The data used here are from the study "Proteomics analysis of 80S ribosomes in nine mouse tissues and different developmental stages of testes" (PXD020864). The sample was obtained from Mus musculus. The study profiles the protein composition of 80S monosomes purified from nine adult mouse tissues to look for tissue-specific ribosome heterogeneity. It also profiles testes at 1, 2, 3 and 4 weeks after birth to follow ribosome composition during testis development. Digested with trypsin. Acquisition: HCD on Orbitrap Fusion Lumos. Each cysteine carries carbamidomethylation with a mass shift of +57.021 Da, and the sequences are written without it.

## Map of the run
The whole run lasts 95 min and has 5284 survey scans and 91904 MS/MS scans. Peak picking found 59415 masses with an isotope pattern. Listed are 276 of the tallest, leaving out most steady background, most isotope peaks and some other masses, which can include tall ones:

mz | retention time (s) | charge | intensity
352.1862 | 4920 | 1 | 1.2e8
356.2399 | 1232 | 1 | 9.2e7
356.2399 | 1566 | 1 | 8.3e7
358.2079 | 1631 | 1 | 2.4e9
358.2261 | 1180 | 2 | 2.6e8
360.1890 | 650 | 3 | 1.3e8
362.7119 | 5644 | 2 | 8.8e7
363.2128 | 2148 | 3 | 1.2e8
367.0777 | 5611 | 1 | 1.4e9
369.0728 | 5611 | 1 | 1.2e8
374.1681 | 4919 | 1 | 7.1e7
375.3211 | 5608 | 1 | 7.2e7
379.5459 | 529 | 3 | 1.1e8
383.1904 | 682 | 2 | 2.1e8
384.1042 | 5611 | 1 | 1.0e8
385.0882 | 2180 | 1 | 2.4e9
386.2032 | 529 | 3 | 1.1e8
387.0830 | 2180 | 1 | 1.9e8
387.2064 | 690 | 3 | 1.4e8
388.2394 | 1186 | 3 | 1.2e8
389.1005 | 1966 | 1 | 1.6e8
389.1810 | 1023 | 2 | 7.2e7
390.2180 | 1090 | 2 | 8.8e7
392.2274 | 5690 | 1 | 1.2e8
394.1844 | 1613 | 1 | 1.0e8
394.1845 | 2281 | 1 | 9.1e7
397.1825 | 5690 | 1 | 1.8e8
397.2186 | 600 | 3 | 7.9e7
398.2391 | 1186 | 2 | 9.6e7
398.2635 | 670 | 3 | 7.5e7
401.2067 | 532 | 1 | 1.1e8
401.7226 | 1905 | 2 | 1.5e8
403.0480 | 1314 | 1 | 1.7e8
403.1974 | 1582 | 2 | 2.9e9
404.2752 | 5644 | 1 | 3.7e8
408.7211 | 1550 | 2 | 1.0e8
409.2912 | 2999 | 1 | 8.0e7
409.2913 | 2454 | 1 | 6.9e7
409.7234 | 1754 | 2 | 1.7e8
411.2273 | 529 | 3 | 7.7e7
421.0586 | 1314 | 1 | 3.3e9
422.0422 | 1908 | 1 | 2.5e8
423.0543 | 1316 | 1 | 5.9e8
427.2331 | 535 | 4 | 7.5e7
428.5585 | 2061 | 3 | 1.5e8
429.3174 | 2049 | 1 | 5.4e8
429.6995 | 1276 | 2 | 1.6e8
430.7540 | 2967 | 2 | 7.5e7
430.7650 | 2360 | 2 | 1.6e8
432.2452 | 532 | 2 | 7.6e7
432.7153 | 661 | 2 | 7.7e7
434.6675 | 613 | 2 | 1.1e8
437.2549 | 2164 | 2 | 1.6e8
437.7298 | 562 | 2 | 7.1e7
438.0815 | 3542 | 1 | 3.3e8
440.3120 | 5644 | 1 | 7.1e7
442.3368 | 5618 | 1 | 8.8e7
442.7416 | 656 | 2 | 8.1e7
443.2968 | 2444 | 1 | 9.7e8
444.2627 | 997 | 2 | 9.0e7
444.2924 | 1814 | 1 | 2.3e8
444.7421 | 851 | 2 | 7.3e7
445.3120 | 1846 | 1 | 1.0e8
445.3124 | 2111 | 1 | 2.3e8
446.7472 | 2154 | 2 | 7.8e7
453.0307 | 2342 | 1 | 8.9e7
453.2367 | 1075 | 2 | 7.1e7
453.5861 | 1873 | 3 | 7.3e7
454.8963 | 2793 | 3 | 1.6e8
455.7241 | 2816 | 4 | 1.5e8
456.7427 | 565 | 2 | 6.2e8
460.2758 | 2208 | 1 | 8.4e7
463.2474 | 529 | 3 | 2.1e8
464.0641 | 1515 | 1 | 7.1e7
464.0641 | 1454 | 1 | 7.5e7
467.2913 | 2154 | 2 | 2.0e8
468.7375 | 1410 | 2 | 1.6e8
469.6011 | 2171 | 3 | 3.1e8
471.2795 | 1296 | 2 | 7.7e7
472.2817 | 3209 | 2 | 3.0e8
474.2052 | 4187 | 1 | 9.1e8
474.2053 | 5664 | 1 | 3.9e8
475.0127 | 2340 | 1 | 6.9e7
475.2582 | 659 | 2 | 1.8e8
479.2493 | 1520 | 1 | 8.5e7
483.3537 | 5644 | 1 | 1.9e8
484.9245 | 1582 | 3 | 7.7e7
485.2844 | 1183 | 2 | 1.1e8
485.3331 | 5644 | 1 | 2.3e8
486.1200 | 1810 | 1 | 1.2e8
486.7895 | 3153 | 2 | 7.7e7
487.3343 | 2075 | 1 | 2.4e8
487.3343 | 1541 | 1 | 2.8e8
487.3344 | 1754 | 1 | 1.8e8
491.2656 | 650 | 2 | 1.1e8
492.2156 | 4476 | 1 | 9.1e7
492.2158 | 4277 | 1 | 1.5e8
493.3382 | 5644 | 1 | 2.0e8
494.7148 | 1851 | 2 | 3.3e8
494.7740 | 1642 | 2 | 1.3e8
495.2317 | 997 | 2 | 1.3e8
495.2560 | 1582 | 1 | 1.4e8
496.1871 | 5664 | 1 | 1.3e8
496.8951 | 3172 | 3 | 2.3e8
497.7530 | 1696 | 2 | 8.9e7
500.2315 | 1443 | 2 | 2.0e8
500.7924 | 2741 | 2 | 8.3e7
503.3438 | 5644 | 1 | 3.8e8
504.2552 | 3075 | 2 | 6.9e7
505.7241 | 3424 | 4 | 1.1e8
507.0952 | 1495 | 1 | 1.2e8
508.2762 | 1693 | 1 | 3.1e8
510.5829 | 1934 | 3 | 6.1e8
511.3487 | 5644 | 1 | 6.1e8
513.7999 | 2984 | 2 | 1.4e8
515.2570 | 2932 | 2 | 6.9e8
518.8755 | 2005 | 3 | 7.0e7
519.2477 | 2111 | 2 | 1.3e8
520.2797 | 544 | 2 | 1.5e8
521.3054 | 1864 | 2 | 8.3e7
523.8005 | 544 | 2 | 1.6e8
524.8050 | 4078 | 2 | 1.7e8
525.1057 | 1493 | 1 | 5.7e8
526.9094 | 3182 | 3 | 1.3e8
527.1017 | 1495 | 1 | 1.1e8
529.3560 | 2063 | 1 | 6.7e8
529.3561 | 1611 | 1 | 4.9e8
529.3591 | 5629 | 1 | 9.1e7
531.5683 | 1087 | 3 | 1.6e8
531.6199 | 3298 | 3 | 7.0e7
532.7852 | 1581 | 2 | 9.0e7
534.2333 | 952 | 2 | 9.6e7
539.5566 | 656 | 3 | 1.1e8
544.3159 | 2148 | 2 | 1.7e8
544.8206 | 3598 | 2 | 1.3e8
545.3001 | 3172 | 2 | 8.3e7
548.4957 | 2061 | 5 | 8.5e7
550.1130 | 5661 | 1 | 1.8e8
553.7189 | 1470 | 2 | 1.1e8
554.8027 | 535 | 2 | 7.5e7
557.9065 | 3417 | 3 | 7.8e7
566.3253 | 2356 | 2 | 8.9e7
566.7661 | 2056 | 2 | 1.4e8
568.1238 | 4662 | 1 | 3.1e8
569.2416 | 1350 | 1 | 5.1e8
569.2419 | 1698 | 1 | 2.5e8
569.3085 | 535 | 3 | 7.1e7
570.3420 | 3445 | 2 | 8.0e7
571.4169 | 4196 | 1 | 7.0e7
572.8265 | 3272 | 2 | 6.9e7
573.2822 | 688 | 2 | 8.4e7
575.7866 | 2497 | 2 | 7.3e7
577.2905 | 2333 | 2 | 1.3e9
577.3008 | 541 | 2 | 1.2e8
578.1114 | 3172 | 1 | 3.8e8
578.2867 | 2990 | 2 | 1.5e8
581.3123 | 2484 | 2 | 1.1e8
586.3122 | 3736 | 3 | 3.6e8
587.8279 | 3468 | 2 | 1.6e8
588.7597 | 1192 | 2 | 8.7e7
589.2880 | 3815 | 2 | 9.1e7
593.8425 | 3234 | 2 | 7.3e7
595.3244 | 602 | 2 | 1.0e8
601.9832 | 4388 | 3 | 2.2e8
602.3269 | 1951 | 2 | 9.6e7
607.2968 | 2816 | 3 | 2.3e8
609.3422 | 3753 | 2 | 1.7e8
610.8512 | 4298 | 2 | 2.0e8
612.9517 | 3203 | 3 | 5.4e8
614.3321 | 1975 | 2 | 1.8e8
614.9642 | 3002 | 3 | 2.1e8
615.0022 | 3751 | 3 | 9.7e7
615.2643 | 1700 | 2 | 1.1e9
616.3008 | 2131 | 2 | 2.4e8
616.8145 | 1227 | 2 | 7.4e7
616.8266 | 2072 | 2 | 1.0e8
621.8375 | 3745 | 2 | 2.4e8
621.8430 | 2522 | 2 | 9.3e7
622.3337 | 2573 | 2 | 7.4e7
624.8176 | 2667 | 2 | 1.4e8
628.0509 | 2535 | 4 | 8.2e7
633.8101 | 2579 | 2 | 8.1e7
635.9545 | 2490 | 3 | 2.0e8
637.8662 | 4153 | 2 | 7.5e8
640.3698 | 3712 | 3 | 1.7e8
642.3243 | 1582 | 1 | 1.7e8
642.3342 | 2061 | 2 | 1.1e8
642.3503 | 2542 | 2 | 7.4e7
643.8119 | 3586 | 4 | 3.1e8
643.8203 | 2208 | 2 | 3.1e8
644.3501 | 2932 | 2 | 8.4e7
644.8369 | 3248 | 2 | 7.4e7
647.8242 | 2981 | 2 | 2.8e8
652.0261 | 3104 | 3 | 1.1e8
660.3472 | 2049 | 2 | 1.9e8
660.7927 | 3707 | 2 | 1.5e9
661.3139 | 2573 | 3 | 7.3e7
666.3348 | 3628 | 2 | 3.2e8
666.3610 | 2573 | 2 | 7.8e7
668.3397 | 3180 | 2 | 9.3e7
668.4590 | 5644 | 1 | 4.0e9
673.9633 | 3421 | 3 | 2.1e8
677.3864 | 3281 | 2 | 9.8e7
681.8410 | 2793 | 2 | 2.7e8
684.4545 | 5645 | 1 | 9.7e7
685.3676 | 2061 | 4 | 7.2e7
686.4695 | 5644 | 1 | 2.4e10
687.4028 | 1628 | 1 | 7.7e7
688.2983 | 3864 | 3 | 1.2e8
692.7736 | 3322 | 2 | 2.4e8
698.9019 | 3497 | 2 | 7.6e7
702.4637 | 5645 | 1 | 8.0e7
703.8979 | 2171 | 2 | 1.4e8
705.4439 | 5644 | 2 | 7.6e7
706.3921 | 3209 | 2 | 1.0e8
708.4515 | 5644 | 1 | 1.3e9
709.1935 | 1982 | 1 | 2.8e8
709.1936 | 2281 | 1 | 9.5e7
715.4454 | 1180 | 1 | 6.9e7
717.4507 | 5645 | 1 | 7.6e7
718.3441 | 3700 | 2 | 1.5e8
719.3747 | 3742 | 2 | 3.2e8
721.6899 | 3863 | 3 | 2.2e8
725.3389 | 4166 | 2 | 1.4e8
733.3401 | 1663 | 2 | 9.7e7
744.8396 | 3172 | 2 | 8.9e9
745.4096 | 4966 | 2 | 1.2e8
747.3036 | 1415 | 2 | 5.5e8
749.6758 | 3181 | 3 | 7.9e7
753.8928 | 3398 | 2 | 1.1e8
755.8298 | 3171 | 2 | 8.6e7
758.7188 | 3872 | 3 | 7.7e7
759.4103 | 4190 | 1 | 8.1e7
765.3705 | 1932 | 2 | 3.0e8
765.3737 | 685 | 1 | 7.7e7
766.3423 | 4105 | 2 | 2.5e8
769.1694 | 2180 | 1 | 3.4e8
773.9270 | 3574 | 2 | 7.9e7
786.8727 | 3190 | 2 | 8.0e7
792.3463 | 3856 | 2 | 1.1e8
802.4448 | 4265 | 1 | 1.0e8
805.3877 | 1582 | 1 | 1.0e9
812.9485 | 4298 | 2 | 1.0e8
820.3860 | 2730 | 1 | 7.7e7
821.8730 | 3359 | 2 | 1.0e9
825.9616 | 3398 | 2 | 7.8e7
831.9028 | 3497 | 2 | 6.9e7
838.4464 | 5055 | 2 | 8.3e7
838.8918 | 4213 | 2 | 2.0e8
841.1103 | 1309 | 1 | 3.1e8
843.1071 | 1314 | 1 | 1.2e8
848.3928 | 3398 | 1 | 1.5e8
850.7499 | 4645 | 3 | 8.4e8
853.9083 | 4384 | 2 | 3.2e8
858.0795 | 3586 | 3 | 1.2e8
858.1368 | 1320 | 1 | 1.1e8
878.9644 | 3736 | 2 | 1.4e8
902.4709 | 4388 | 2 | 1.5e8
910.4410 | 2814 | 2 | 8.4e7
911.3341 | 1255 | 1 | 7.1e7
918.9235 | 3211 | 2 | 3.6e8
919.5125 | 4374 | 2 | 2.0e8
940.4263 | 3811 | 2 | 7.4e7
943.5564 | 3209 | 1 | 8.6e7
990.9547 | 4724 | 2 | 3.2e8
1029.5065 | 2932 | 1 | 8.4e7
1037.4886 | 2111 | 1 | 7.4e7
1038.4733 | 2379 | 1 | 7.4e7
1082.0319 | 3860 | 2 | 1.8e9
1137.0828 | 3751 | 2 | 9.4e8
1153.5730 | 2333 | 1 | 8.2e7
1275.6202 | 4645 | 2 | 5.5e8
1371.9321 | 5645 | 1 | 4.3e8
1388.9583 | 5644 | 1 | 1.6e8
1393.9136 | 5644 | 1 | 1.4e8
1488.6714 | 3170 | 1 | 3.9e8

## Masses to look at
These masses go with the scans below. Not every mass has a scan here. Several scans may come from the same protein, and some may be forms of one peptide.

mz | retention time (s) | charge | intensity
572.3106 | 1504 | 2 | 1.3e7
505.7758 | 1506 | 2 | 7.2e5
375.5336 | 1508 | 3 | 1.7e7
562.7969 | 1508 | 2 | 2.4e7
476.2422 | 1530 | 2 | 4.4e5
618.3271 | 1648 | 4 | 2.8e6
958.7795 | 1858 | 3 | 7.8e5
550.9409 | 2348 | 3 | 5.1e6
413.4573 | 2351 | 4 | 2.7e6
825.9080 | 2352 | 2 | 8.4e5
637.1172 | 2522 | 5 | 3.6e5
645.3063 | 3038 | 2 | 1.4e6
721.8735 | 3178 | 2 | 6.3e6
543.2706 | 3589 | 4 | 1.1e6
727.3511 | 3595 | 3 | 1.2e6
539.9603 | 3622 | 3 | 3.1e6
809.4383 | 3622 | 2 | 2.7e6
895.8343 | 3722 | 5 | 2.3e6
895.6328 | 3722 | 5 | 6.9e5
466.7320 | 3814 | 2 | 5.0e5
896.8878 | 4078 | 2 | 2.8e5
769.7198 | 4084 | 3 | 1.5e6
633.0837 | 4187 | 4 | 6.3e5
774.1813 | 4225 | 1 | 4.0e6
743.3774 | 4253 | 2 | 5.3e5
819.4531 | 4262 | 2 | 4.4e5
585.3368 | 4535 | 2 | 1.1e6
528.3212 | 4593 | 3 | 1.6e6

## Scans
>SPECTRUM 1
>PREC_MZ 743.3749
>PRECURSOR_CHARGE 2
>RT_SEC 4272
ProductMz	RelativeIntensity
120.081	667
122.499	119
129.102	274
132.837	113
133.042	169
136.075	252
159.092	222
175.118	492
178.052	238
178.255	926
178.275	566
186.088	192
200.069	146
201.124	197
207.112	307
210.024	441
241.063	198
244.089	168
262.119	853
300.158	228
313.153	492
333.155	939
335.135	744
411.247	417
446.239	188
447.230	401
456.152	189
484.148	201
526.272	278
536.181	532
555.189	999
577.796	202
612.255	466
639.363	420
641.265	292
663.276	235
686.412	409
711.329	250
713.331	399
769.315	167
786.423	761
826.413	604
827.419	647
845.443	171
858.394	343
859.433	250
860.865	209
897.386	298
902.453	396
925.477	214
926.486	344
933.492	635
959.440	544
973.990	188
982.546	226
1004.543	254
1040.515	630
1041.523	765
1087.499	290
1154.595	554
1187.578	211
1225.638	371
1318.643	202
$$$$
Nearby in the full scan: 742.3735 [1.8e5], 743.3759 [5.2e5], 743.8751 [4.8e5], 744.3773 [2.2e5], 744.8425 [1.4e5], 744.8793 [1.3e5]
Peak annotations: [(175.118, "y1"), (713.331, "y6"), (826.413, "y7"), (925.477, "y8"), (1040.515, "y9"), (262.119, "b2"), (333.155, "b3"), (446.239, "b4"), (120.081, "imm. F"), (1041.523, "y9 iso1")]
Possible peptides:
- [+43.0058]-AFALDVINSAHER [70%]

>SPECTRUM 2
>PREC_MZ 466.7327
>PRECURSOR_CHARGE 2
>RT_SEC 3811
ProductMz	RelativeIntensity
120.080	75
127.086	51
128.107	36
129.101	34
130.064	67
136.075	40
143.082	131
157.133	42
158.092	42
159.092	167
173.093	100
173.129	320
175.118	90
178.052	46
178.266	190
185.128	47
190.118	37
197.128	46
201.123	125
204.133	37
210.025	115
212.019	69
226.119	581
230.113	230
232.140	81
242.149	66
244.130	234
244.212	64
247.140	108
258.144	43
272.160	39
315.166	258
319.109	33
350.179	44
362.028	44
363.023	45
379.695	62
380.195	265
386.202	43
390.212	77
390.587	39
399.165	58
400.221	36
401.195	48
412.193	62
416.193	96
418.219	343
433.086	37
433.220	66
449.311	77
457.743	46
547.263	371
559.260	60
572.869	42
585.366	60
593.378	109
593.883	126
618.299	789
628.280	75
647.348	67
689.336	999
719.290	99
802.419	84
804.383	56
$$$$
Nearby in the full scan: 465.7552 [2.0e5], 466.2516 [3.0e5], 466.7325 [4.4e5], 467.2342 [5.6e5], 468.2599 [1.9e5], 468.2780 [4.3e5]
Peak annotations: [(175.118, "y1"), (232.140, "y2"), (418.219, "y3"), (547.263, "y4"), (618.299, "y5"), (689.336, "y6"), (802.419, "y7"), (244.130, "b2"), (315.166, "b3"), (386.202, "b4"), (158.092, "y1-NH3"), (401.195, "y3-NH3"), (226.119, "b2-H2O"), (143.082, "int AA"), (157.133, "int LA-CO"), (185.128, "int LA"), (159.092, "imm. W")]
Possible peptides:
- [+43.0058]-SLAAEWGR [90%]

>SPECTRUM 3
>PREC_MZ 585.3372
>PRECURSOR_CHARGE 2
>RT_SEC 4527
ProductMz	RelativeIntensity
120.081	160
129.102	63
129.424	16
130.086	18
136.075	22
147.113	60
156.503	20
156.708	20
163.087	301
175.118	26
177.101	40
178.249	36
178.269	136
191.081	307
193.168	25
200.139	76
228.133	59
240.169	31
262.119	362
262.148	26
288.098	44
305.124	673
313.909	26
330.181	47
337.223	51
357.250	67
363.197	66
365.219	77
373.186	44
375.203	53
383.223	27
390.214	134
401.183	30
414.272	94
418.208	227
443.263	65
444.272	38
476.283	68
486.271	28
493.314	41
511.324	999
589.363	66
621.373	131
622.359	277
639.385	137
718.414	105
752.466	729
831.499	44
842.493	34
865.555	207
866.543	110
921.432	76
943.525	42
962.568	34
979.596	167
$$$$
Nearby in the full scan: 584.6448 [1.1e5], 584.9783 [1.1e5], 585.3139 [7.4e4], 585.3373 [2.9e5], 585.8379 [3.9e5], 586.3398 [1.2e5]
Peak annotations: [(147.113, "y1"), (357.250, "y3"), (414.272, "y4"), (511.324, "y5"), (639.385, "y6"), (752.466, "y7"), (865.555, "y8"), (979.596, "y9"), (191.081, "b1"), (305.124, "b2"), (418.208, "b3"), (129.102, "y1-H2O"), (130.086, "y1-NH3"), (622.359, "y6-NH3"), (962.568, "y9-NH3"), (288.098, "b2-NH3"), (401.183, "b3-NH3"), (163.087, "a1"), (390.214, "a3"), (200.139, "int NI-CO"), (228.133, "int NI"), (365.219, "int PGPI"), (120.081, "imm. F")]
Possible peptides:
- [+43.0058]-FNIIQPGPIK [80%]

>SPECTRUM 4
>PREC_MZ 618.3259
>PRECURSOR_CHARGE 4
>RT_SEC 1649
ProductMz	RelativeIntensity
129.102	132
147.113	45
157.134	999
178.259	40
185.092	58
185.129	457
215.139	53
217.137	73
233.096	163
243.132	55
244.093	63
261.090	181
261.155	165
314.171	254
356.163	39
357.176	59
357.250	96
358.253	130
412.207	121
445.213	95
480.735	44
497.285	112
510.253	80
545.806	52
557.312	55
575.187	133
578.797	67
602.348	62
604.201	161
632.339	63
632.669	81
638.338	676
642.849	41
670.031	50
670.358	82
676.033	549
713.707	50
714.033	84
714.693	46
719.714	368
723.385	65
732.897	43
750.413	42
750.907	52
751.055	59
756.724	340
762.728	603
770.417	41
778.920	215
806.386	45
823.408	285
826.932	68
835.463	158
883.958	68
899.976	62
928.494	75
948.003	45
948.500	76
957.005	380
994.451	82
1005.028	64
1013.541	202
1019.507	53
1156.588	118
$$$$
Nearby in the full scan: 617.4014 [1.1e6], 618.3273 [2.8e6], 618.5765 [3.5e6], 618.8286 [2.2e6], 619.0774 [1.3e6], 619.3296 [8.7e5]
Peak annotations: [(147.113, "y1"), (261.155, "y2"), (497.285, "y4"), (823.408, "y7"), (412.207, "y7²⁺"), (480.735, "y8²⁺"), (1156.588, "y10"), (578.797, "y10²⁺"), (642.849, "y11²⁺"), (750.413, "y13²⁺"), (778.920, "y14²⁺"), (835.463, "y15²⁺"), (557.312, "y15³⁺"), (899.976, "y16²⁺"), (928.494, "y17²⁺"), (957.005, "y18²⁺"), (638.338, "y18³⁺"), (1013.541, "y19²⁺"), (676.033, "y19³⁺"), (719.714, "y20³⁺"), (762.728, "y21³⁺"), (185.129, "b2"), (314.171, "b3"), (445.213, "b4"), (129.102, "y1-H2O"), (806.386, "y7-NH3"), (948.003, "y18-H2O²⁺"), (948.500, "y18-NH3²⁺"), (1005.028, "y19-NH3²⁺"), (157.134, "a2"), (233.096, "int EM-CO"), (244.093, "int GGE"), (261.090, "int EM"), (357.176, "int LGGE")]
Possible peptides:
- AIEMLGGELGSKKPVHPNDHVNK [99%]

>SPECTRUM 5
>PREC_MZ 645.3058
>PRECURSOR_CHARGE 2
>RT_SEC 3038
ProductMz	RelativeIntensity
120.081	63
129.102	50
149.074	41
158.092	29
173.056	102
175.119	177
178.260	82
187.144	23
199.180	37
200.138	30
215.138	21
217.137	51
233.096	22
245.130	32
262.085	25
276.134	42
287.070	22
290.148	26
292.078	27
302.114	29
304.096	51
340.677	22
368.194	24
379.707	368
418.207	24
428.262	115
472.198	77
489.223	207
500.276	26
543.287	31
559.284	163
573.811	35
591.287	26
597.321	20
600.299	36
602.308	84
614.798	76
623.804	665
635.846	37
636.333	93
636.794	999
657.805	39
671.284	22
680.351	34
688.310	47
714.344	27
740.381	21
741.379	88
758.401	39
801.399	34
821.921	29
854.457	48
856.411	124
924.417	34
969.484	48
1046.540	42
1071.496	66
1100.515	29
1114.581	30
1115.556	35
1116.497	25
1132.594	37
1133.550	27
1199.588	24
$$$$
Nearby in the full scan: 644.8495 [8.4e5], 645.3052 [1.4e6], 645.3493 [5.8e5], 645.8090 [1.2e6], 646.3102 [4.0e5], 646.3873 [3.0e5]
Peak annotations: [(175.119, "y1"), (489.223, "y4"), (602.308, "y5"), (758.401, "y6"), (379.707, "y6²⁺"), (559.284, "y9²⁺"), (173.056, "b1"), (304.096, "b2"), (688.310, "b5"), (801.399, "b6"), (158.092, "y1-NH3"), (472.198, "y4-NH3"), (741.379, "y6-NH3"), (856.411, "y7-NH3"), (969.484, "y8-NH3"), (671.284, "b5-NH3"), (636.794, "parent-NH3²⁺"), (217.137, "int MI-CO"), (245.130, "int MI")]
Possible peptides:
- [+43.0058]-EMIDRIPCGR [90%]

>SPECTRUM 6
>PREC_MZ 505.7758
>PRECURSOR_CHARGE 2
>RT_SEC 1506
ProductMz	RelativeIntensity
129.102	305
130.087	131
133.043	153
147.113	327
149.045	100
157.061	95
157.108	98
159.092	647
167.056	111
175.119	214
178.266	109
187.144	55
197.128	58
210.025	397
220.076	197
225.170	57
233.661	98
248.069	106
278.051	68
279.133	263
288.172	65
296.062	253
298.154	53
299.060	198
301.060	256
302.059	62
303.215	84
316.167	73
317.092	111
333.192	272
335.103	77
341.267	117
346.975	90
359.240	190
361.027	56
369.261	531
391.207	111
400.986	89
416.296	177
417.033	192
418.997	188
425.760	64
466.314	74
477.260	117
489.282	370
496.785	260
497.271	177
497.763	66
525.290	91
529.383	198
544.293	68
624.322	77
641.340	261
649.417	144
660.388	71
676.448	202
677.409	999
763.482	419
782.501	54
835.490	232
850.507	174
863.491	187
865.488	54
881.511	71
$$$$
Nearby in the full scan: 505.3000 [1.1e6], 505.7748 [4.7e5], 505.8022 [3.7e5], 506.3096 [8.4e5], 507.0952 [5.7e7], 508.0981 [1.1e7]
Peak annotations: [(175.119, "y1"), (303.215, "y2"), (416.296, "y3"), (529.383, "y4"), (676.448, "y5"), (763.482, "y6"), (850.507, "y7"), (425.760, "y7²⁺"), (248.069, "b2"), (335.103, "b3"), (157.108, "y1-H2O"), (317.092, "b3-H2O"), (133.043, "a1"), (220.076, "a2"), (497.271, "parent-NH3²⁺")]
Possible peptides:
- CSSFLIKR [99%]

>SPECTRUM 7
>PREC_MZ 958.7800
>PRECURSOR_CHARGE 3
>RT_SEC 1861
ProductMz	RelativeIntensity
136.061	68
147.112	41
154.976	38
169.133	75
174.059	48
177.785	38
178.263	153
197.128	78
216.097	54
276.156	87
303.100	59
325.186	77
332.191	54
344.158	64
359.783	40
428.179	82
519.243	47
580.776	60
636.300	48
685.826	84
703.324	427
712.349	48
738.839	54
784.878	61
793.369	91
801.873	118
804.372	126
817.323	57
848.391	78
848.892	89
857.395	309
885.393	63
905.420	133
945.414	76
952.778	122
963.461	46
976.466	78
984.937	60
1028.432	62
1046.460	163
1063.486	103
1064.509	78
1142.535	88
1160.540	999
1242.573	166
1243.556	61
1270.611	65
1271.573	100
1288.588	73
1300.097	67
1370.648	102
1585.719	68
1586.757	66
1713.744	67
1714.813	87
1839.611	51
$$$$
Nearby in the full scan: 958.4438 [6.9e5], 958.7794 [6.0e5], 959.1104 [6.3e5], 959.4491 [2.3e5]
Peak annotations: [(147.112, "y1"), (276.156, "y2"), (519.243, "y5"), (703.324, "y7"), (804.372, "y8"), (905.420, "y9"), (976.466, "y10"), (1063.486, "y11"), (1160.540, "y12"), (580.776, "y12²⁺"), (1288.588, "y13"), (1243.556, "b11"), (1242.573, "b24²⁺"), (1300.097, "b25²⁺"), (1046.460, "y11-NH3"), (1142.535, "y12-H2O"), (1270.611, "y13-H2O"), (1271.573, "y13-NH3"), (636.300, "y13-NH3²⁺"), (857.395, "y17-NH3²⁺"), (848.892, "b15-H2O²⁺"), (952.778, "parent-H2O³⁺"), (169.133, "int PV-CO"), (197.128, "int PV"), (216.097, "int QS"), (325.186, "int PVQ"), (344.158, "int QSQ"), (428.179, "int PSGAD")]
Possible peptides:
- MEEGGRDK[+43.0058]TPVQSQQPSATTPSGADEK [15%]
- [+43.0058]-MEEGGRDKTPVQSQQPSATTPSGADEK [15%]

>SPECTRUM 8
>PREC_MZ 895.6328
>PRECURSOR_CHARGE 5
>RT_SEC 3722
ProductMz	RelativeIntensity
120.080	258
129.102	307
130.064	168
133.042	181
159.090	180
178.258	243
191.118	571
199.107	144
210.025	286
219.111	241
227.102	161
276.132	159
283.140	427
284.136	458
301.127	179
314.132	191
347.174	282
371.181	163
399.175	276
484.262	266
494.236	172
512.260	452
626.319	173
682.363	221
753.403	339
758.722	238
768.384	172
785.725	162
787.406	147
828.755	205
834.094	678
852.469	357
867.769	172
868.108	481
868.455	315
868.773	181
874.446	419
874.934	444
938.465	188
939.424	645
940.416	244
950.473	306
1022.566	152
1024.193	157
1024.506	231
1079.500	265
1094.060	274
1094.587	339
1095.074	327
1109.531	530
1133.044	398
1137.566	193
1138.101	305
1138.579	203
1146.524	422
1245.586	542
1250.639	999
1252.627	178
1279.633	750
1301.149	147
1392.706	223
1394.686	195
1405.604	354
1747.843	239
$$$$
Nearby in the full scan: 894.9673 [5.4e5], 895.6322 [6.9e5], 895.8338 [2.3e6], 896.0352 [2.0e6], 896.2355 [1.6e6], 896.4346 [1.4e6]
Peak annotations: [(284.136, "y2"), (787.406, "y6"), (950.473, "y7"), (1079.500, "y8"), (1747.843, "y15"), (874.446, "y15²⁺"), (938.465, "y16²⁺"), (1094.060, "y19²⁺"), (1137.566, "y20²⁺"), (758.722, "y20³⁺"), (1250.639, "y22²⁺"), (834.094, "y22³⁺"), (1301.149, "y23²⁺"), (867.769, "y23³⁺"), (219.111, "b2"), (347.174, "b3"), (494.236, "b4"), (1146.524, "b10"), (1245.586, "b11"), (1405.604, "b12"), (191.118, "a2"), (283.140, "int PAN"), (314.132, "int PES"), (120.080, "imm. F"), (133.042, "imm. C(cam)"), (159.090, "imm. W"), (868.108, "y23³⁺ iso1")]
Possible peptides:
- AFQFVETHGEVCPANWTPESPTIKPSPTASKEYFEKVHQ [90%]

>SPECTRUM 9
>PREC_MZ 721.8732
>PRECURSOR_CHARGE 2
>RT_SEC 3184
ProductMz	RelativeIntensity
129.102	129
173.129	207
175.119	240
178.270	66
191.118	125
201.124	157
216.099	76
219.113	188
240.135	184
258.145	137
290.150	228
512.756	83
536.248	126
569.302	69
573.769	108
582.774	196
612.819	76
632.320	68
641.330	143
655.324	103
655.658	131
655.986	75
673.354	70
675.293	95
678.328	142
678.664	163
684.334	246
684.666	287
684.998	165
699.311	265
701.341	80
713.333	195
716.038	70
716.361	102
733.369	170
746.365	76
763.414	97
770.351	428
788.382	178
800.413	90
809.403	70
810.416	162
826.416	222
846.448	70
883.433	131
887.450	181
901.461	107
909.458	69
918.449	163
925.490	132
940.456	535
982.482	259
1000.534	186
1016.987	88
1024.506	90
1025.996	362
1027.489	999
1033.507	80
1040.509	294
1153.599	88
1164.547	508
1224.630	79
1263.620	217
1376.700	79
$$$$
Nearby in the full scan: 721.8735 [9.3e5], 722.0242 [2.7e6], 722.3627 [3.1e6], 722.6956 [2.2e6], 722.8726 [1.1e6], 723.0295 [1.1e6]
Peak annotations: [(175.119, "y1"), (713.333, "y6"), (826.416, "y7"), (925.490, "y8"), (1040.509, "y9"), (1153.599, "y10"), (1224.630, "y11"), (612.819, "y11²⁺"), (219.113, "b2"), (290.150, "b3"), (191.118, "a2")]
Possible peptides:
- AFALDVINSAHER [99%]
Probable second peptide in the scan: ISGASEKDIVHSGLAYTMER (3+, m/z 722.03): b2 201.124, b3 258.145, y4 536.248, b7 673.354, y5 699.311, y6 770.351, b8 788.382, y7 883.433, b9 901.461, y8 940.456, b10 1000.534, y9 1027.489, y10 1164.547, y11 1263.620, y12 1376.700

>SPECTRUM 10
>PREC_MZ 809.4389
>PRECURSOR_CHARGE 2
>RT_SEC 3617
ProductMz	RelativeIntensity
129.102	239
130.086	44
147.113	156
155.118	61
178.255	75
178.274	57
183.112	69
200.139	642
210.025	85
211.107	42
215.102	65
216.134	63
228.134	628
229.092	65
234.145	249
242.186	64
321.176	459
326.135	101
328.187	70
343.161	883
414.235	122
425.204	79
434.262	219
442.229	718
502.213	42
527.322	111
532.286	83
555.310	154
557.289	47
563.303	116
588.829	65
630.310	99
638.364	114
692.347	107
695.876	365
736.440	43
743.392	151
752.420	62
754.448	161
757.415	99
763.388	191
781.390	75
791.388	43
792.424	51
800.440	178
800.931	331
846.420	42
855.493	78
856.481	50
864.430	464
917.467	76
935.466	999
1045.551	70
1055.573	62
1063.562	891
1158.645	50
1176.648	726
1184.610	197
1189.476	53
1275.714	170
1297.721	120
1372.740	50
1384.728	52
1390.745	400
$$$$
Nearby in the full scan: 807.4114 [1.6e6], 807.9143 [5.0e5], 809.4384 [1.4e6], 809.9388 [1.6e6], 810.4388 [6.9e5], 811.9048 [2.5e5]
Peak annotations: [(147.113, "y1"), (234.145, "y2"), (321.176, "y3"), (434.262, "y4"), (563.303, "y5"), (692.347, "y6"), (763.388, "y7"), (864.430, "y8"), (935.466, "y9"), (1063.562, "y10"), (532.286, "y10²⁺"), (1176.648, "y11"), (588.829, "y11²⁺"), (1275.714, "y12"), (638.364, "y12²⁺"), (1390.745, "y13"), (695.876, "y13²⁺"), (752.420, "y14²⁺"), (228.134, "b2"), (343.161, "b3"), (442.229, "b4"), (555.310, "b5"), (754.448, "b7"), (855.493, "b8"), (1055.573, "b10"), (1184.610, "b11"), (1384.728, "b13"), (129.102, "y1-H2O"), (130.086, "y1-NH3"), (216.134, "y2-H2O"), (846.420, "y8-H2O"), (917.467, "y9-H2O"), (1045.551, "y10-H2O"), (1158.645, "y11-H2O"), (1372.740, "y13-H2O"), (211.107, "b2-NH3"), (326.135, "b3-NH3"), (425.204, "b4-NH3"), (736.440, "b7-H2O"), (200.139, "a2"), (414.235, "a4"), (527.322, "a5"), (800.440, "parent-H2O²⁺"), (800.931, "parent-NH3²⁺"), (215.102, "int DV"), (242.186, "int LK"), (328.187, "int IDV")]
Possible peptides:
- NIDVLKATAEEISSK [99%]

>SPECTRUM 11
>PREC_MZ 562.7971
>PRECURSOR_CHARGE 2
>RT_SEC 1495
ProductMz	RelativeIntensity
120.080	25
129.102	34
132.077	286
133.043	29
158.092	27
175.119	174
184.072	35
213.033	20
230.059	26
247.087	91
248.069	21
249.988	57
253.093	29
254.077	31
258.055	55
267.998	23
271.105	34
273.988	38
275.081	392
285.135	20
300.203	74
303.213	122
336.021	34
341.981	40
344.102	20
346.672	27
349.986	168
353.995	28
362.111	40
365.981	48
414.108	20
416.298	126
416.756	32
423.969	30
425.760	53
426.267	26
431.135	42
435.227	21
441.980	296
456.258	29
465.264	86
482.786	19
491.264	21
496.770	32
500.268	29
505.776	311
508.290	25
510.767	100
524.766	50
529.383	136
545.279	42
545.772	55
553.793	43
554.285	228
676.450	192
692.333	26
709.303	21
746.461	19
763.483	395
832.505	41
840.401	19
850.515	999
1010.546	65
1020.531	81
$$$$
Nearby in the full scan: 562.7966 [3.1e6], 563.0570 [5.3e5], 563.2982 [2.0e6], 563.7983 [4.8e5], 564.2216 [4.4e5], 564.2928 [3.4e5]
Against scan 6, the neutral mass is about 114.04 Da heavier. Recurring here: that scan's y1, y2, y3, y4, y5, y6, y7 and y7²⁺. Moved by the same mass: scan 6's b2 to 362.111 (b3 here).
Peak annotations: [(175.119, "y1"), (303.213, "y2"), (416.298, "y3"), (529.383, "y4"), (676.450, "y5"), (763.483, "y6"), (850.515, "y7"), (425.760, "y7²⁺"), (1010.546, "y8"), (505.776, "y8²⁺"), (275.081, "b2"), (362.111, "b3"), (709.303, "b6"), (158.092, "y1-NH3"), (746.461, "y6-NH3"), (832.505, "y7-H2O"), (416.756, "y7-H2O²⁺"), (496.770, "y8-H2O²⁺"), (258.055, "b2-NH3"), (344.102, "b3-H2O"), (431.135, "b4-H2O"), (247.087, "a2"), (553.793, "parent-H2O²⁺"), (554.285, "parent-NH3²⁺"), (230.059, "int CS-H2O"), (248.069, "int CS"), (435.227, "int SSFL"), (120.080, "imm. F"), (133.043, "imm. C(cam)")]
Possible peptides:
- NCSSFLIKR [99%]

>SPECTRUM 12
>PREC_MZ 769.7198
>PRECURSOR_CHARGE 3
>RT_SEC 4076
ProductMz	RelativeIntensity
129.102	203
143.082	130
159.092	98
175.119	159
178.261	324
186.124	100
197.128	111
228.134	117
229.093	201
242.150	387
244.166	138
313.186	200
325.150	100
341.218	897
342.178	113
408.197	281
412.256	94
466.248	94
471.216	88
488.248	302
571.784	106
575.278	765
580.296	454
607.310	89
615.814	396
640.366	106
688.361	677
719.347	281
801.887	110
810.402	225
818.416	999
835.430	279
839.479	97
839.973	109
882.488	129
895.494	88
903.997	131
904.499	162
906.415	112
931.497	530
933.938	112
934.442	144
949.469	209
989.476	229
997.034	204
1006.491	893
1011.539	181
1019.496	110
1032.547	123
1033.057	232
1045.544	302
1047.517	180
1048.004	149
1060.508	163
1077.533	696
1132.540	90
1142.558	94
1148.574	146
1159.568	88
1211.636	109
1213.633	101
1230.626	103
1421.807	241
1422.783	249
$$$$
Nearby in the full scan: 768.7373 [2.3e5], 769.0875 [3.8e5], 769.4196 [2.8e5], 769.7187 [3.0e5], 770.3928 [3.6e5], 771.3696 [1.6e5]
Peak annotations: [(175.119, "y1"), (488.248, "y4"), (575.278, "y5"), (688.361, "y6"), (835.430, "y7"), (949.469, "y8"), (1006.491, "y9"), (1077.533, "y10"), (1148.574, "y11"), (1047.517, "y20²⁺"), (143.082, "b1"), (408.197, "b4"), (719.347, "b7"), (818.416, "b8"), (931.497, "b9"), (466.248, "b9²⁺"), (1045.544, "b10"), (580.296, "b11²⁺"), (1230.626, "b12"), (615.814, "b12²⁺"), (810.402, "b16²⁺"), (471.216, "y4-NH3"), (989.476, "y9-NH3"), (1060.508, "y10-NH3"), (1142.558, "b11-NH3"), (571.784, "b11-NH3²⁺"), (607.310, "b12-NH3²⁺"), (801.887, "b16-NH3²⁺"), (186.124, "a2"), (228.134, "int IN"), (229.093, "int NN"), (342.178, "int INN")]
Possible peptides:
- [+43.0058]-VAGHPDVVINNAAGNFISPSER [45%]

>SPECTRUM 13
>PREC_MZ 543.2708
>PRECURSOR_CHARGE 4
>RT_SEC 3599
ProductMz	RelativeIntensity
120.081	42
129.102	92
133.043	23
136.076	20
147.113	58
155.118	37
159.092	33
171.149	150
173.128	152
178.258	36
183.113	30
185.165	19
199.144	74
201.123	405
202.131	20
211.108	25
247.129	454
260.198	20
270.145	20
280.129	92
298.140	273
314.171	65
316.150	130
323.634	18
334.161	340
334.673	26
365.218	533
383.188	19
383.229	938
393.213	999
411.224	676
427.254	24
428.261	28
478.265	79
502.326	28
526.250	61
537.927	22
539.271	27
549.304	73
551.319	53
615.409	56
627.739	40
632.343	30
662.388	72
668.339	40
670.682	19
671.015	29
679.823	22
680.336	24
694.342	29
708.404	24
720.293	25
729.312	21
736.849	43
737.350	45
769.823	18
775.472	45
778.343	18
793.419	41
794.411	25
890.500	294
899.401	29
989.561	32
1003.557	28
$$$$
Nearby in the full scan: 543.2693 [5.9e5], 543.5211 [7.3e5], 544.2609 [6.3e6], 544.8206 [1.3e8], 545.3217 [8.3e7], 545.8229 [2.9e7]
Peak annotations: [(147.113, "y1"), (260.198, "y2"), (502.326, "y4"), (615.409, "y5"), (632.343, "y16³⁺"), (670.682, "y17³⁺"), (323.634, "b5²⁺"), (778.343, "b13²⁺"), (899.401, "b15²⁺"), (129.102, "y1-H2O"), (720.293, "b12-NH3²⁺"), (769.823, "b13-NH3²⁺"), (133.043, "a1"), (671.015, "y17³⁺ iso1")]
Possible peptides:
- CDVRDPDM[+15.9949]VHNTVLELIK [90%]

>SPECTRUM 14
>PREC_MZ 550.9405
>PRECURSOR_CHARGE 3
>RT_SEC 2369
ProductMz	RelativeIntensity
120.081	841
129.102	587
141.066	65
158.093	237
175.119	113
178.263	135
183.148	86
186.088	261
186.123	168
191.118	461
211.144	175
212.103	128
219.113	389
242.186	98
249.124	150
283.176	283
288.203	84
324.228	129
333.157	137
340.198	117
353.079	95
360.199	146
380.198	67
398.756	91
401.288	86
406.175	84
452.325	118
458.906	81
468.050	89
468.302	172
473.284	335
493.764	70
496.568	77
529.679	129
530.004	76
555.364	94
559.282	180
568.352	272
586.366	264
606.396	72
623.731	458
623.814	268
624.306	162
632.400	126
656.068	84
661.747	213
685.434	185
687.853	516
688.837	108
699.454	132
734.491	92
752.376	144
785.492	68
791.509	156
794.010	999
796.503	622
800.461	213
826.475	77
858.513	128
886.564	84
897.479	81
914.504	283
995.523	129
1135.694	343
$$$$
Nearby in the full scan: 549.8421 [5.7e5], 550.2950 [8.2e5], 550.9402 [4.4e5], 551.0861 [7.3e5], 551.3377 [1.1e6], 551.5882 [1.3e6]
Peak annotations: [(175.119, "y1"), (493.764, "y8²⁺"), (559.282, "y9²⁺"), (623.814, "y10²⁺"), (687.853, "y11²⁺"), (458.906, "y11³⁺"), (752.376, "y12²⁺"), (333.157, "b5²⁺"), (158.093, "y1-NH3"), (249.124, "a2"), (120.081, "imm. F")]
Possible peptides:
- FEKEMIDRIPCGR [99%]
Probable second peptide in the scan: FANPGKPILKPNKPLILANR (4+, m/z 551.09): b2 219.113, y3 360.199, y4 473.284, y5 586.366, y6 699.454, y7 796.503, y10 1135.694

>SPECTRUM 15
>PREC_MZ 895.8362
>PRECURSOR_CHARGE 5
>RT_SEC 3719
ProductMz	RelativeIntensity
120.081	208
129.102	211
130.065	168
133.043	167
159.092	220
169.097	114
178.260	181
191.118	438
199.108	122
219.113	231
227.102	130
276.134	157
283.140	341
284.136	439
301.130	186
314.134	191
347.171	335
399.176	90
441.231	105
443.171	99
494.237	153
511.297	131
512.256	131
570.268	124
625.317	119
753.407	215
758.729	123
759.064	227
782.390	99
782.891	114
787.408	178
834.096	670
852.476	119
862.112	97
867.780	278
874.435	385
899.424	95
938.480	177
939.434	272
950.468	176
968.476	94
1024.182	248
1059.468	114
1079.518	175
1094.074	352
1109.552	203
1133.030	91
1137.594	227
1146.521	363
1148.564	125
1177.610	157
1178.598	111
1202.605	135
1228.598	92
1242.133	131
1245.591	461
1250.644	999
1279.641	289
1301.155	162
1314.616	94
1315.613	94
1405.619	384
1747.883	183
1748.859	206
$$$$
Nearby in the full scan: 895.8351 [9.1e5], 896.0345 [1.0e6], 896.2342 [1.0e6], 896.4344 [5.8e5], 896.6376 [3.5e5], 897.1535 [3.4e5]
Peak annotations: [(284.136, "y2"), (511.297, "y4"), (787.408, "y6"), (950.468, "y7"), (1079.518, "y8"), (782.390, "y13²⁺"), (1747.883, "y15"), (874.435, "y15²⁺"), (938.480, "y16²⁺"), (1094.074, "y19²⁺"), (1137.594, "y20²⁺"), (758.729, "y20³⁺"), (1250.644, "y22²⁺"), (834.096, "y22³⁺"), (1301.155, "y23²⁺"), (867.780, "y23³⁺"), (219.113, "b2"), (347.171, "b3"), (494.237, "b4"), (1146.521, "b10"), (1245.591, "b11"), (1405.619, "b12"), (1242.133, "y22-NH3²⁺"), (1748.859, "y31-H2O²⁺"), (191.118, "a2"), (169.097, "int PA"), (199.108, "int TP"), (227.102, "int PE"), (276.134, "int FQ"), (283.140, "int PAN"), (301.130, "int NW"), (314.134, "int PES"), (443.171, "int CPAN"), (570.268, "int PANWT"), (625.317, "int PESPTI"), (120.081, "imm. F"), (133.043, "imm. C(cam)"), (159.092, "imm. W"), (759.064, "y20³⁺ iso1"), (782.891, "y13²⁺ iso1")]
Possible peptides:
- AFQFVETHGEVCPANWTPESPTIKPSPTASKEYFEKVHQ via the M+1 peak [85%]

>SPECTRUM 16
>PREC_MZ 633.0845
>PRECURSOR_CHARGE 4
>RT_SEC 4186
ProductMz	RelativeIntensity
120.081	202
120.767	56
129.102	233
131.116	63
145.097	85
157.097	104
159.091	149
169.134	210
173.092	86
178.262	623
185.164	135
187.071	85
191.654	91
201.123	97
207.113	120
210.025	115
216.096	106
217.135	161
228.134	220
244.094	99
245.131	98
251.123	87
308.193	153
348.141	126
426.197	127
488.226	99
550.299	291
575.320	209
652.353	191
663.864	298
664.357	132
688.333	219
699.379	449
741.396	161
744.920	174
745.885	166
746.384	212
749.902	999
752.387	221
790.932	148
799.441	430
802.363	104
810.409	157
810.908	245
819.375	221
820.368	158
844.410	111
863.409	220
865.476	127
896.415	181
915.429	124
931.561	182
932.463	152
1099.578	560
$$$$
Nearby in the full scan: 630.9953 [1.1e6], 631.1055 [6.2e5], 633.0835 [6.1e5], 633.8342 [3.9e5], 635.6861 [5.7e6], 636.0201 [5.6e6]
Peak annotations: [(145.097, "y3²⁺"), (752.387, "y7"), (865.476, "y8"), (1099.578, "y10"), (550.299, "y10²⁺"), (663.864, "y12²⁺"), (699.379, "y13²⁺"), (749.902, "y14²⁺"), (799.441, "y15²⁺"), (652.353, "y18³⁺"), (245.131, "b2"), (488.226, "b4"), (688.333, "b6"), (819.375, "b7"), (932.463, "b8"), (129.102, "y1-H2O"), (201.123, "y2-NH3"), (741.396, "y14-NH3²⁺"), (790.932, "y15-NH3²⁺"), (915.429, "b8-NH3"), (217.135, "a2"), (173.092, "int TA"), (216.096, "int NE-CO"), (228.134, "int LN"), (244.094, "int NE")]
Possible peptides:
- LMNESLMLVTALNPHIGYDKAAK [99%]

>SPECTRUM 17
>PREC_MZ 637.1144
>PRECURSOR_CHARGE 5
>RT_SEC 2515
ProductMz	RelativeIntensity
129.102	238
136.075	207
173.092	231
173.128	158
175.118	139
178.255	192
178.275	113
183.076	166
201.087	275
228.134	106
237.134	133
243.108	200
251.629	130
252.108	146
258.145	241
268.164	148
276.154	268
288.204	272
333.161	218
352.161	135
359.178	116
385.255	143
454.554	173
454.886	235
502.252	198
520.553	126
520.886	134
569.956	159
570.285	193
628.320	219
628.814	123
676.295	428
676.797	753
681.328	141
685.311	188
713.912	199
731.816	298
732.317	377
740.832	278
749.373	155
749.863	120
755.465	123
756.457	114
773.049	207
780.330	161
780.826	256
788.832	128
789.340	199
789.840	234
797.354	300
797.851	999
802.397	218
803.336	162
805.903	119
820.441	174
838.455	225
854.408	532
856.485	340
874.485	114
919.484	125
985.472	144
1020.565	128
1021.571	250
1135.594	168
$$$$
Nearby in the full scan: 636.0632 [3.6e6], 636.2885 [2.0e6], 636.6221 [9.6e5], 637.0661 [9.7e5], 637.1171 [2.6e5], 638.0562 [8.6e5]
Peak annotations: [(175.118, "y1"), (385.255, "y3"), (685.311, "y11²⁺"), (805.903, "y13²⁺"), (569.956, "y14³⁺"), (773.049, "y19³⁺"), (237.134, "b2"), (502.252, "b5"), (251.629, "b5²⁺"), (333.161, "b6²⁺"), (681.328, "b12²⁺"), (454.554, "b12³⁺"), (676.295, "y11-H2O²⁺"), (676.797, "y11-NH3²⁺"), (228.134, "int VAG"), (136.075, "imm. Y"), (454.886, "b12³⁺ iso1"), (570.285, "y14³⁺ iso1")]
Possible peptides:
- HVAGHYISPFHDIPLKADCKEEHDIPR [90%]

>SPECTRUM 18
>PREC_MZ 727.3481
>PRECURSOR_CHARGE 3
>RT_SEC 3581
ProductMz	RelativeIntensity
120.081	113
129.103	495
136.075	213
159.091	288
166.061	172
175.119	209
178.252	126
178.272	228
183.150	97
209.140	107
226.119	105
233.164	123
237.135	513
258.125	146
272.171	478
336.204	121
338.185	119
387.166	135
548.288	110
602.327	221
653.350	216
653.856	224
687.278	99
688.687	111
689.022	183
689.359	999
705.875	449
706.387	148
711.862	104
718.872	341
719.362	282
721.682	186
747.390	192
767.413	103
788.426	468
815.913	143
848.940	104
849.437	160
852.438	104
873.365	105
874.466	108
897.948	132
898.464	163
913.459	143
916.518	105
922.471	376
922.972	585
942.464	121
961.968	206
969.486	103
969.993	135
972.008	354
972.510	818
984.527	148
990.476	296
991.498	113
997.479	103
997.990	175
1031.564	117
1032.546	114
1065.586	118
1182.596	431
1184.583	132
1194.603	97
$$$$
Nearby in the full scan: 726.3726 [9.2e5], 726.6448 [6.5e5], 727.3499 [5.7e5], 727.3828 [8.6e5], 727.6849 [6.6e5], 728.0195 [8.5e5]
Peak annotations: [(175.119, "y1"), (602.327, "y5"), (689.359, "y6"), (788.426, "y7"), (916.518, "y8"), (1031.564, "y9"), (1194.603, "y10"), (711.862, "y12²⁺"), (747.390, "y13²⁺"), (815.913, "y14²⁺"), (961.968, "y16²⁺"), (997.479, "y17²⁺"), (258.125, "b2"), (387.166, "b3"), (687.278, "b5"), (873.365, "b7"), (721.682, "parent-NH3³⁺"), (136.075, "imm. Y"), (159.091, "imm. W"), (997.990, "y17²⁺ iso1")]
Possible peptides:
- WAEYHADIYDKVSGELQR [99%]

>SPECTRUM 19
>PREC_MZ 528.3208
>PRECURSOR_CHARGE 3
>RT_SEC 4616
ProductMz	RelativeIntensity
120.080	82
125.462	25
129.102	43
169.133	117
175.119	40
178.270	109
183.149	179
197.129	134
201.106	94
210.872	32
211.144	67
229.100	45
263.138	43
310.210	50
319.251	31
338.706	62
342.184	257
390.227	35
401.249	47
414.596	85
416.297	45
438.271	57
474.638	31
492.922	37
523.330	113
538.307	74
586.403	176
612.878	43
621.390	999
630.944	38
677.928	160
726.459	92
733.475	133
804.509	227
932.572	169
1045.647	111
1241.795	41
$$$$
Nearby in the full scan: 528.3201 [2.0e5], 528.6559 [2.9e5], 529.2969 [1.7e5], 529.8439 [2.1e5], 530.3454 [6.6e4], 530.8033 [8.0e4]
Peak annotations: [(175.119, "y1"), (416.297, "y3"), (586.403, "y5"), (733.475, "y6"), (804.509, "y7"), (932.572, "y8"), (1045.647, "y9"), (523.330, "y9²⁺"), (621.390, "y11²⁺"), (414.596, "y11³⁺"), (677.928, "y12²⁺"), (726.459, "y13²⁺"), (229.100, "b2"), (342.184, "b3"), (538.307, "b5"), (612.878, "y11-NH3²⁺"), (201.106, "a2"), (169.133, "int PV-CO"), (183.149, "int PI-CO"), (197.129, "int PV"), (211.144, "int PI"), (310.210, "int IPV"), (438.271, "int PVIQ"), (120.080, "imm. F")]
Possible peptides:
- MPIPVIQAFGILKR [99%]

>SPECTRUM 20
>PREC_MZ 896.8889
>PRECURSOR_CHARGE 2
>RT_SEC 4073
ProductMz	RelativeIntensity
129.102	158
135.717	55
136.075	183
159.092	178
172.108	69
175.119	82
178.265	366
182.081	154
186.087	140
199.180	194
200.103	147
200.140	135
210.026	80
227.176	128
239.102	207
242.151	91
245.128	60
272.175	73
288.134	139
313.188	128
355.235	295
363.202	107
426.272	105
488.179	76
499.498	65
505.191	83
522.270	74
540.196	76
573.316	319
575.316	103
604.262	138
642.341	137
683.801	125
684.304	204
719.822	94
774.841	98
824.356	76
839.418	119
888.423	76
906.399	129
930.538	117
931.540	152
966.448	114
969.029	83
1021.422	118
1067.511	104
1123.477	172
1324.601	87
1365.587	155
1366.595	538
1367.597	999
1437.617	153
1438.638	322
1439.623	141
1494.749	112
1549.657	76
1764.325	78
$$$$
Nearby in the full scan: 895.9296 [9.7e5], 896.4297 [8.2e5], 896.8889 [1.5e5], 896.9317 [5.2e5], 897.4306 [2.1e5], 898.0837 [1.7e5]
Peak annotations: [(182.081, "y1"), (239.102, "y2"), (540.196, "y5"), (200.140, "b2"), (363.202, "b3"), (966.448, "b8"), (1067.511, "b9"), (1324.601, "b11"), (1439.623, "b12"), (136.075, "imm. Y"), (159.092, "imm. W")]
Possible peptides:
- AKYPDYEVTWADDGY [99%]
Probable second peptide in the scan: LLQAPFTDCGDGPMLR (2+, m/z 895.93): y1 175.119, b2 227.176, b3 355.235, b4 426.272, y5 573.316, y12 1365.587

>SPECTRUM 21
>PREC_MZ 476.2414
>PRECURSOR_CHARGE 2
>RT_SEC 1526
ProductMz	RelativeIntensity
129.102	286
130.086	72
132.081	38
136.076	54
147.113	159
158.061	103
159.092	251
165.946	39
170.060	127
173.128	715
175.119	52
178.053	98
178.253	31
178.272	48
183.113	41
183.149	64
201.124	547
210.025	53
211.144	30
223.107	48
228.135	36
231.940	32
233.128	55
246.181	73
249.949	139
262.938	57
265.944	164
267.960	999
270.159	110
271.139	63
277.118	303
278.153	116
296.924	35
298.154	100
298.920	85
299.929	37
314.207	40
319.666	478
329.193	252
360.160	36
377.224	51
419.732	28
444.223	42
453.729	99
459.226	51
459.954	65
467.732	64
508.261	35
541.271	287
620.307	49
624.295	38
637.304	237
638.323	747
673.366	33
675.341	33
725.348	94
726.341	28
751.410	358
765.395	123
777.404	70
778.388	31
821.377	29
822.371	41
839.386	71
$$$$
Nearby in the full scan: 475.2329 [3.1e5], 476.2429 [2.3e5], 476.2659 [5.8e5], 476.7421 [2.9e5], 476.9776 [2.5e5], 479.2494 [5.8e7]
Peak annotations: [(147.113, "y1"), (278.153, "y2"), (377.224, "y3"), (508.261, "y4"), (637.304, "y5"), (765.395, "y6"), (444.223, "b3"), (129.102, "y1-H2O"), (130.086, "y1-NH3"), (298.154, "b2-NH3"), (467.732, "parent-NH3²⁺"), (159.092, "imm. W")]
Possible peptides:
- WKEMVMK [90%]

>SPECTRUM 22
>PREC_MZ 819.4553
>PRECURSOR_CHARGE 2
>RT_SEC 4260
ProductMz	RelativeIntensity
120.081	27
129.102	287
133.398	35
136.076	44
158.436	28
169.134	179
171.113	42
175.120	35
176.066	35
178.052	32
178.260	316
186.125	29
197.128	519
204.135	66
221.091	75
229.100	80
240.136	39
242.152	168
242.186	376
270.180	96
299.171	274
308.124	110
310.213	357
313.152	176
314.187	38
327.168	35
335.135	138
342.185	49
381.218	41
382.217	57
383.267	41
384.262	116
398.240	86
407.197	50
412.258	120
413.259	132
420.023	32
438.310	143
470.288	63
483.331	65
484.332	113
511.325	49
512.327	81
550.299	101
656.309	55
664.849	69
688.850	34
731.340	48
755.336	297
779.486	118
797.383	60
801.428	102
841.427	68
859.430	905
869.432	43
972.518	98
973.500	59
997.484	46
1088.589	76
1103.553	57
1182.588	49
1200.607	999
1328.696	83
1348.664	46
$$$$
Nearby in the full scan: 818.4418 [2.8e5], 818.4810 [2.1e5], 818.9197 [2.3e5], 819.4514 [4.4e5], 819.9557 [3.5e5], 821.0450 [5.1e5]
Peak annotations: [(204.135, "y2"), (550.299, "y5"), (859.430, "y8"), (972.518, "y9"), (1103.553, "y10"), (1200.607, "y11"), (1328.696, "y12"), (664.849, "y12²⁺"), (197.128, "b2"), (310.213, "b3"), (438.310, "b4"), (779.486, "b7"), (129.102, "y1-H2O"), (186.125, "y2-H2O"), (841.427, "y8-H2O"), (1182.588, "y11-H2O"), (169.134, "a2"), (229.100, "int PM"), (242.186, "int LK"), (342.185, "int PML"), (656.309, "int PPDAFQ"), (120.081, "imm. F")]
Possible peptides:
- PVLKPMLPPDAFQGK [99%]

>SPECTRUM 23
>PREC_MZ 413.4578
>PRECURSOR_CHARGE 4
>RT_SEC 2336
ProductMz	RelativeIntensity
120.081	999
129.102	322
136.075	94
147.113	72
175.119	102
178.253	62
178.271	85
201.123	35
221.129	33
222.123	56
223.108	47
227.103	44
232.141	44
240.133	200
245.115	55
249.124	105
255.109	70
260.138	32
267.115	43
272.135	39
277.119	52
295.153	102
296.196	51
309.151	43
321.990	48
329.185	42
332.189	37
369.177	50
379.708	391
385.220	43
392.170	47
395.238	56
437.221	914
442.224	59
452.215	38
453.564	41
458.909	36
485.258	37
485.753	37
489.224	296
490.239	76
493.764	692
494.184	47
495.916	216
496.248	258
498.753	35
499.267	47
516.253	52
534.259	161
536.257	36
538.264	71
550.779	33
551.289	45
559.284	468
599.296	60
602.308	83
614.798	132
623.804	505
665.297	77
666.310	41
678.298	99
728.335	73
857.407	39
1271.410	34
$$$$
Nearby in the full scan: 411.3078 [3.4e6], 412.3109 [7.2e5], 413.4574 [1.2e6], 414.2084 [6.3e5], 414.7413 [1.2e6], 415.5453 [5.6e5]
The same neutral mass as scan 14, at another charge. The peaks in common include scan 14's y1, y8²⁺, y9²⁺, y10²⁺ and y11³⁺.
Peak annotations: [(175.119, "y1"), (232.141, "y2"), (392.170, "y3"), (489.224, "y4"), (245.115, "y4²⁺"), (602.308, "y5"), (379.708, "y6²⁺"), (437.221, "y7²⁺"), (493.764, "y8²⁺"), (559.284, "y9²⁺"), (623.804, "y10²⁺"), (458.909, "y11³⁺"), (277.119, "b2"), (534.259, "b4"), (665.297, "b5"), (614.798, "y10-H2O²⁺"), (249.124, "a2"), (272.135, "int DR"), (385.220, "int IDR"), (120.081, "imm. F")]
Possible peptides:
- FEKEMIDRIPCGR [99%]

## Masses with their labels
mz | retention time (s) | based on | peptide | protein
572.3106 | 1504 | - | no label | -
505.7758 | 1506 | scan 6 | CSSFLIKR | Rpl28
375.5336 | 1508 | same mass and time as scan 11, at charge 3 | NCSSFLIKR | Rpl28
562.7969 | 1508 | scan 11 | NCSSFLIKR | Rpl28
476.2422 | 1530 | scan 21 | WKEMVMK | Ppa2
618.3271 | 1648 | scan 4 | AIEMLGGELGSKKPVHPNDHVNK | Fh
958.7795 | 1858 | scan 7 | MEEGGRDK[+43.0058]TPVQSQQPSATTPSGADEK (only a guess) | Psmd2, if the peptide is right
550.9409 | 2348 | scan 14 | FEKEMIDRIPCGR | Decr1
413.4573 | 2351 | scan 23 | FEKEMIDRIPCGR | Decr1
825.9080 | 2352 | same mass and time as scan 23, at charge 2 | FEKEMIDRIPCGR | Decr1
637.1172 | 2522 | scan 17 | HVAGHYISPFHDIPLKADCKEEHDIPR | Ppa2
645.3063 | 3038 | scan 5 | [+43.0058]-EMIDRIPCGR | Decr1
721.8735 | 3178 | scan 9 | AFALDVINSAHER | Ppa2
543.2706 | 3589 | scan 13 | CDVRDPDM[+15.9949]VHNTVLELIK | Decr1
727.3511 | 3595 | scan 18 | WAEYHADIYDKVSGELQR | Phpt1
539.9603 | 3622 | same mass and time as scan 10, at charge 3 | NIDVLKATAEEISSK | Decr1
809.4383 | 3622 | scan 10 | NIDVLKATAEEISSK | Decr1
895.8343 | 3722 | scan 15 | AFQFVETHGEVCPANWTPESPTIKPSPTASKEYFEKVHQ via the M+1 peak | Prdx3
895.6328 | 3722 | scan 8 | AFQFVETHGEVCPANWTPESPTIKPSPTASKEYFEKVHQ | Prdx3
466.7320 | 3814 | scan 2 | [+43.0058]-SLAAEWGR | Decr1
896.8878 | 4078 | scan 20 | AKYPDYEVTWADDGY | Phpt1
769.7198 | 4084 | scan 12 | [+43.0058]-VAGHPDVVINNAAGNFISPSER (only a guess) | Decr1, if the peptide is right
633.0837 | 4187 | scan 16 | LMNESLMLVTALNPHIGYDKAAK | Fh
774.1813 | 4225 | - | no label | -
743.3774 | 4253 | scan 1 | [+43.0058]-AFALDVINSAHER (uncertain) | Ppa2, if the peptide is right
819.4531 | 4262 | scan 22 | PVLKPMLPPDAFQGK | Decr1
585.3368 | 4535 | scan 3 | [+43.0058]-FNIIQPGPIK (uncertain) | Decr1, if the peptide is right
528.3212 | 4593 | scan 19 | MPIPVIQAFGILKR | Fh

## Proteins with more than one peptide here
- Scans 2, 5, 10, 13, 14, 22 and 23: 6 peptides of 2,4-dienoyl-CoA reductase [(3E)-enoyl-CoA-producing], mitochondrial (Decr1, Q9CQ62). These scans cover residues 46-60, 92-106, 116-133, 223-230 and 258-270 of its 335 residues. Scans 3 and 12 may belong here too.
- Scans 4, 16 and 19: 3 peptides of Fumarate hydratase, mitochondrial (Fh, P97807). These scans cover residues 85-98, 158-180 and 445-467 of its 507 residues.
- Scans 6 and 11: 2 peptides of Large ribosomal subunit protein eL28 (Rpl28, P41105). These scans cover residues 12-20 of its 137 residues.
- Scans 9, 17 and 21: 3 peptides of Inorganic pyrophosphatase 2, mitochondrial (Ppa2, Q91VM9). These scans cover residues 49-75 and 257-276 of its 330 residues. Scan 1 may belong here too.
- Scans 18 and 20: 2 peptides of 14 kDa phosphohistidine phosphatase (Phpt1, Q9DAK9). These scans cover residues 48-65 and 110-124 of its 124 residues.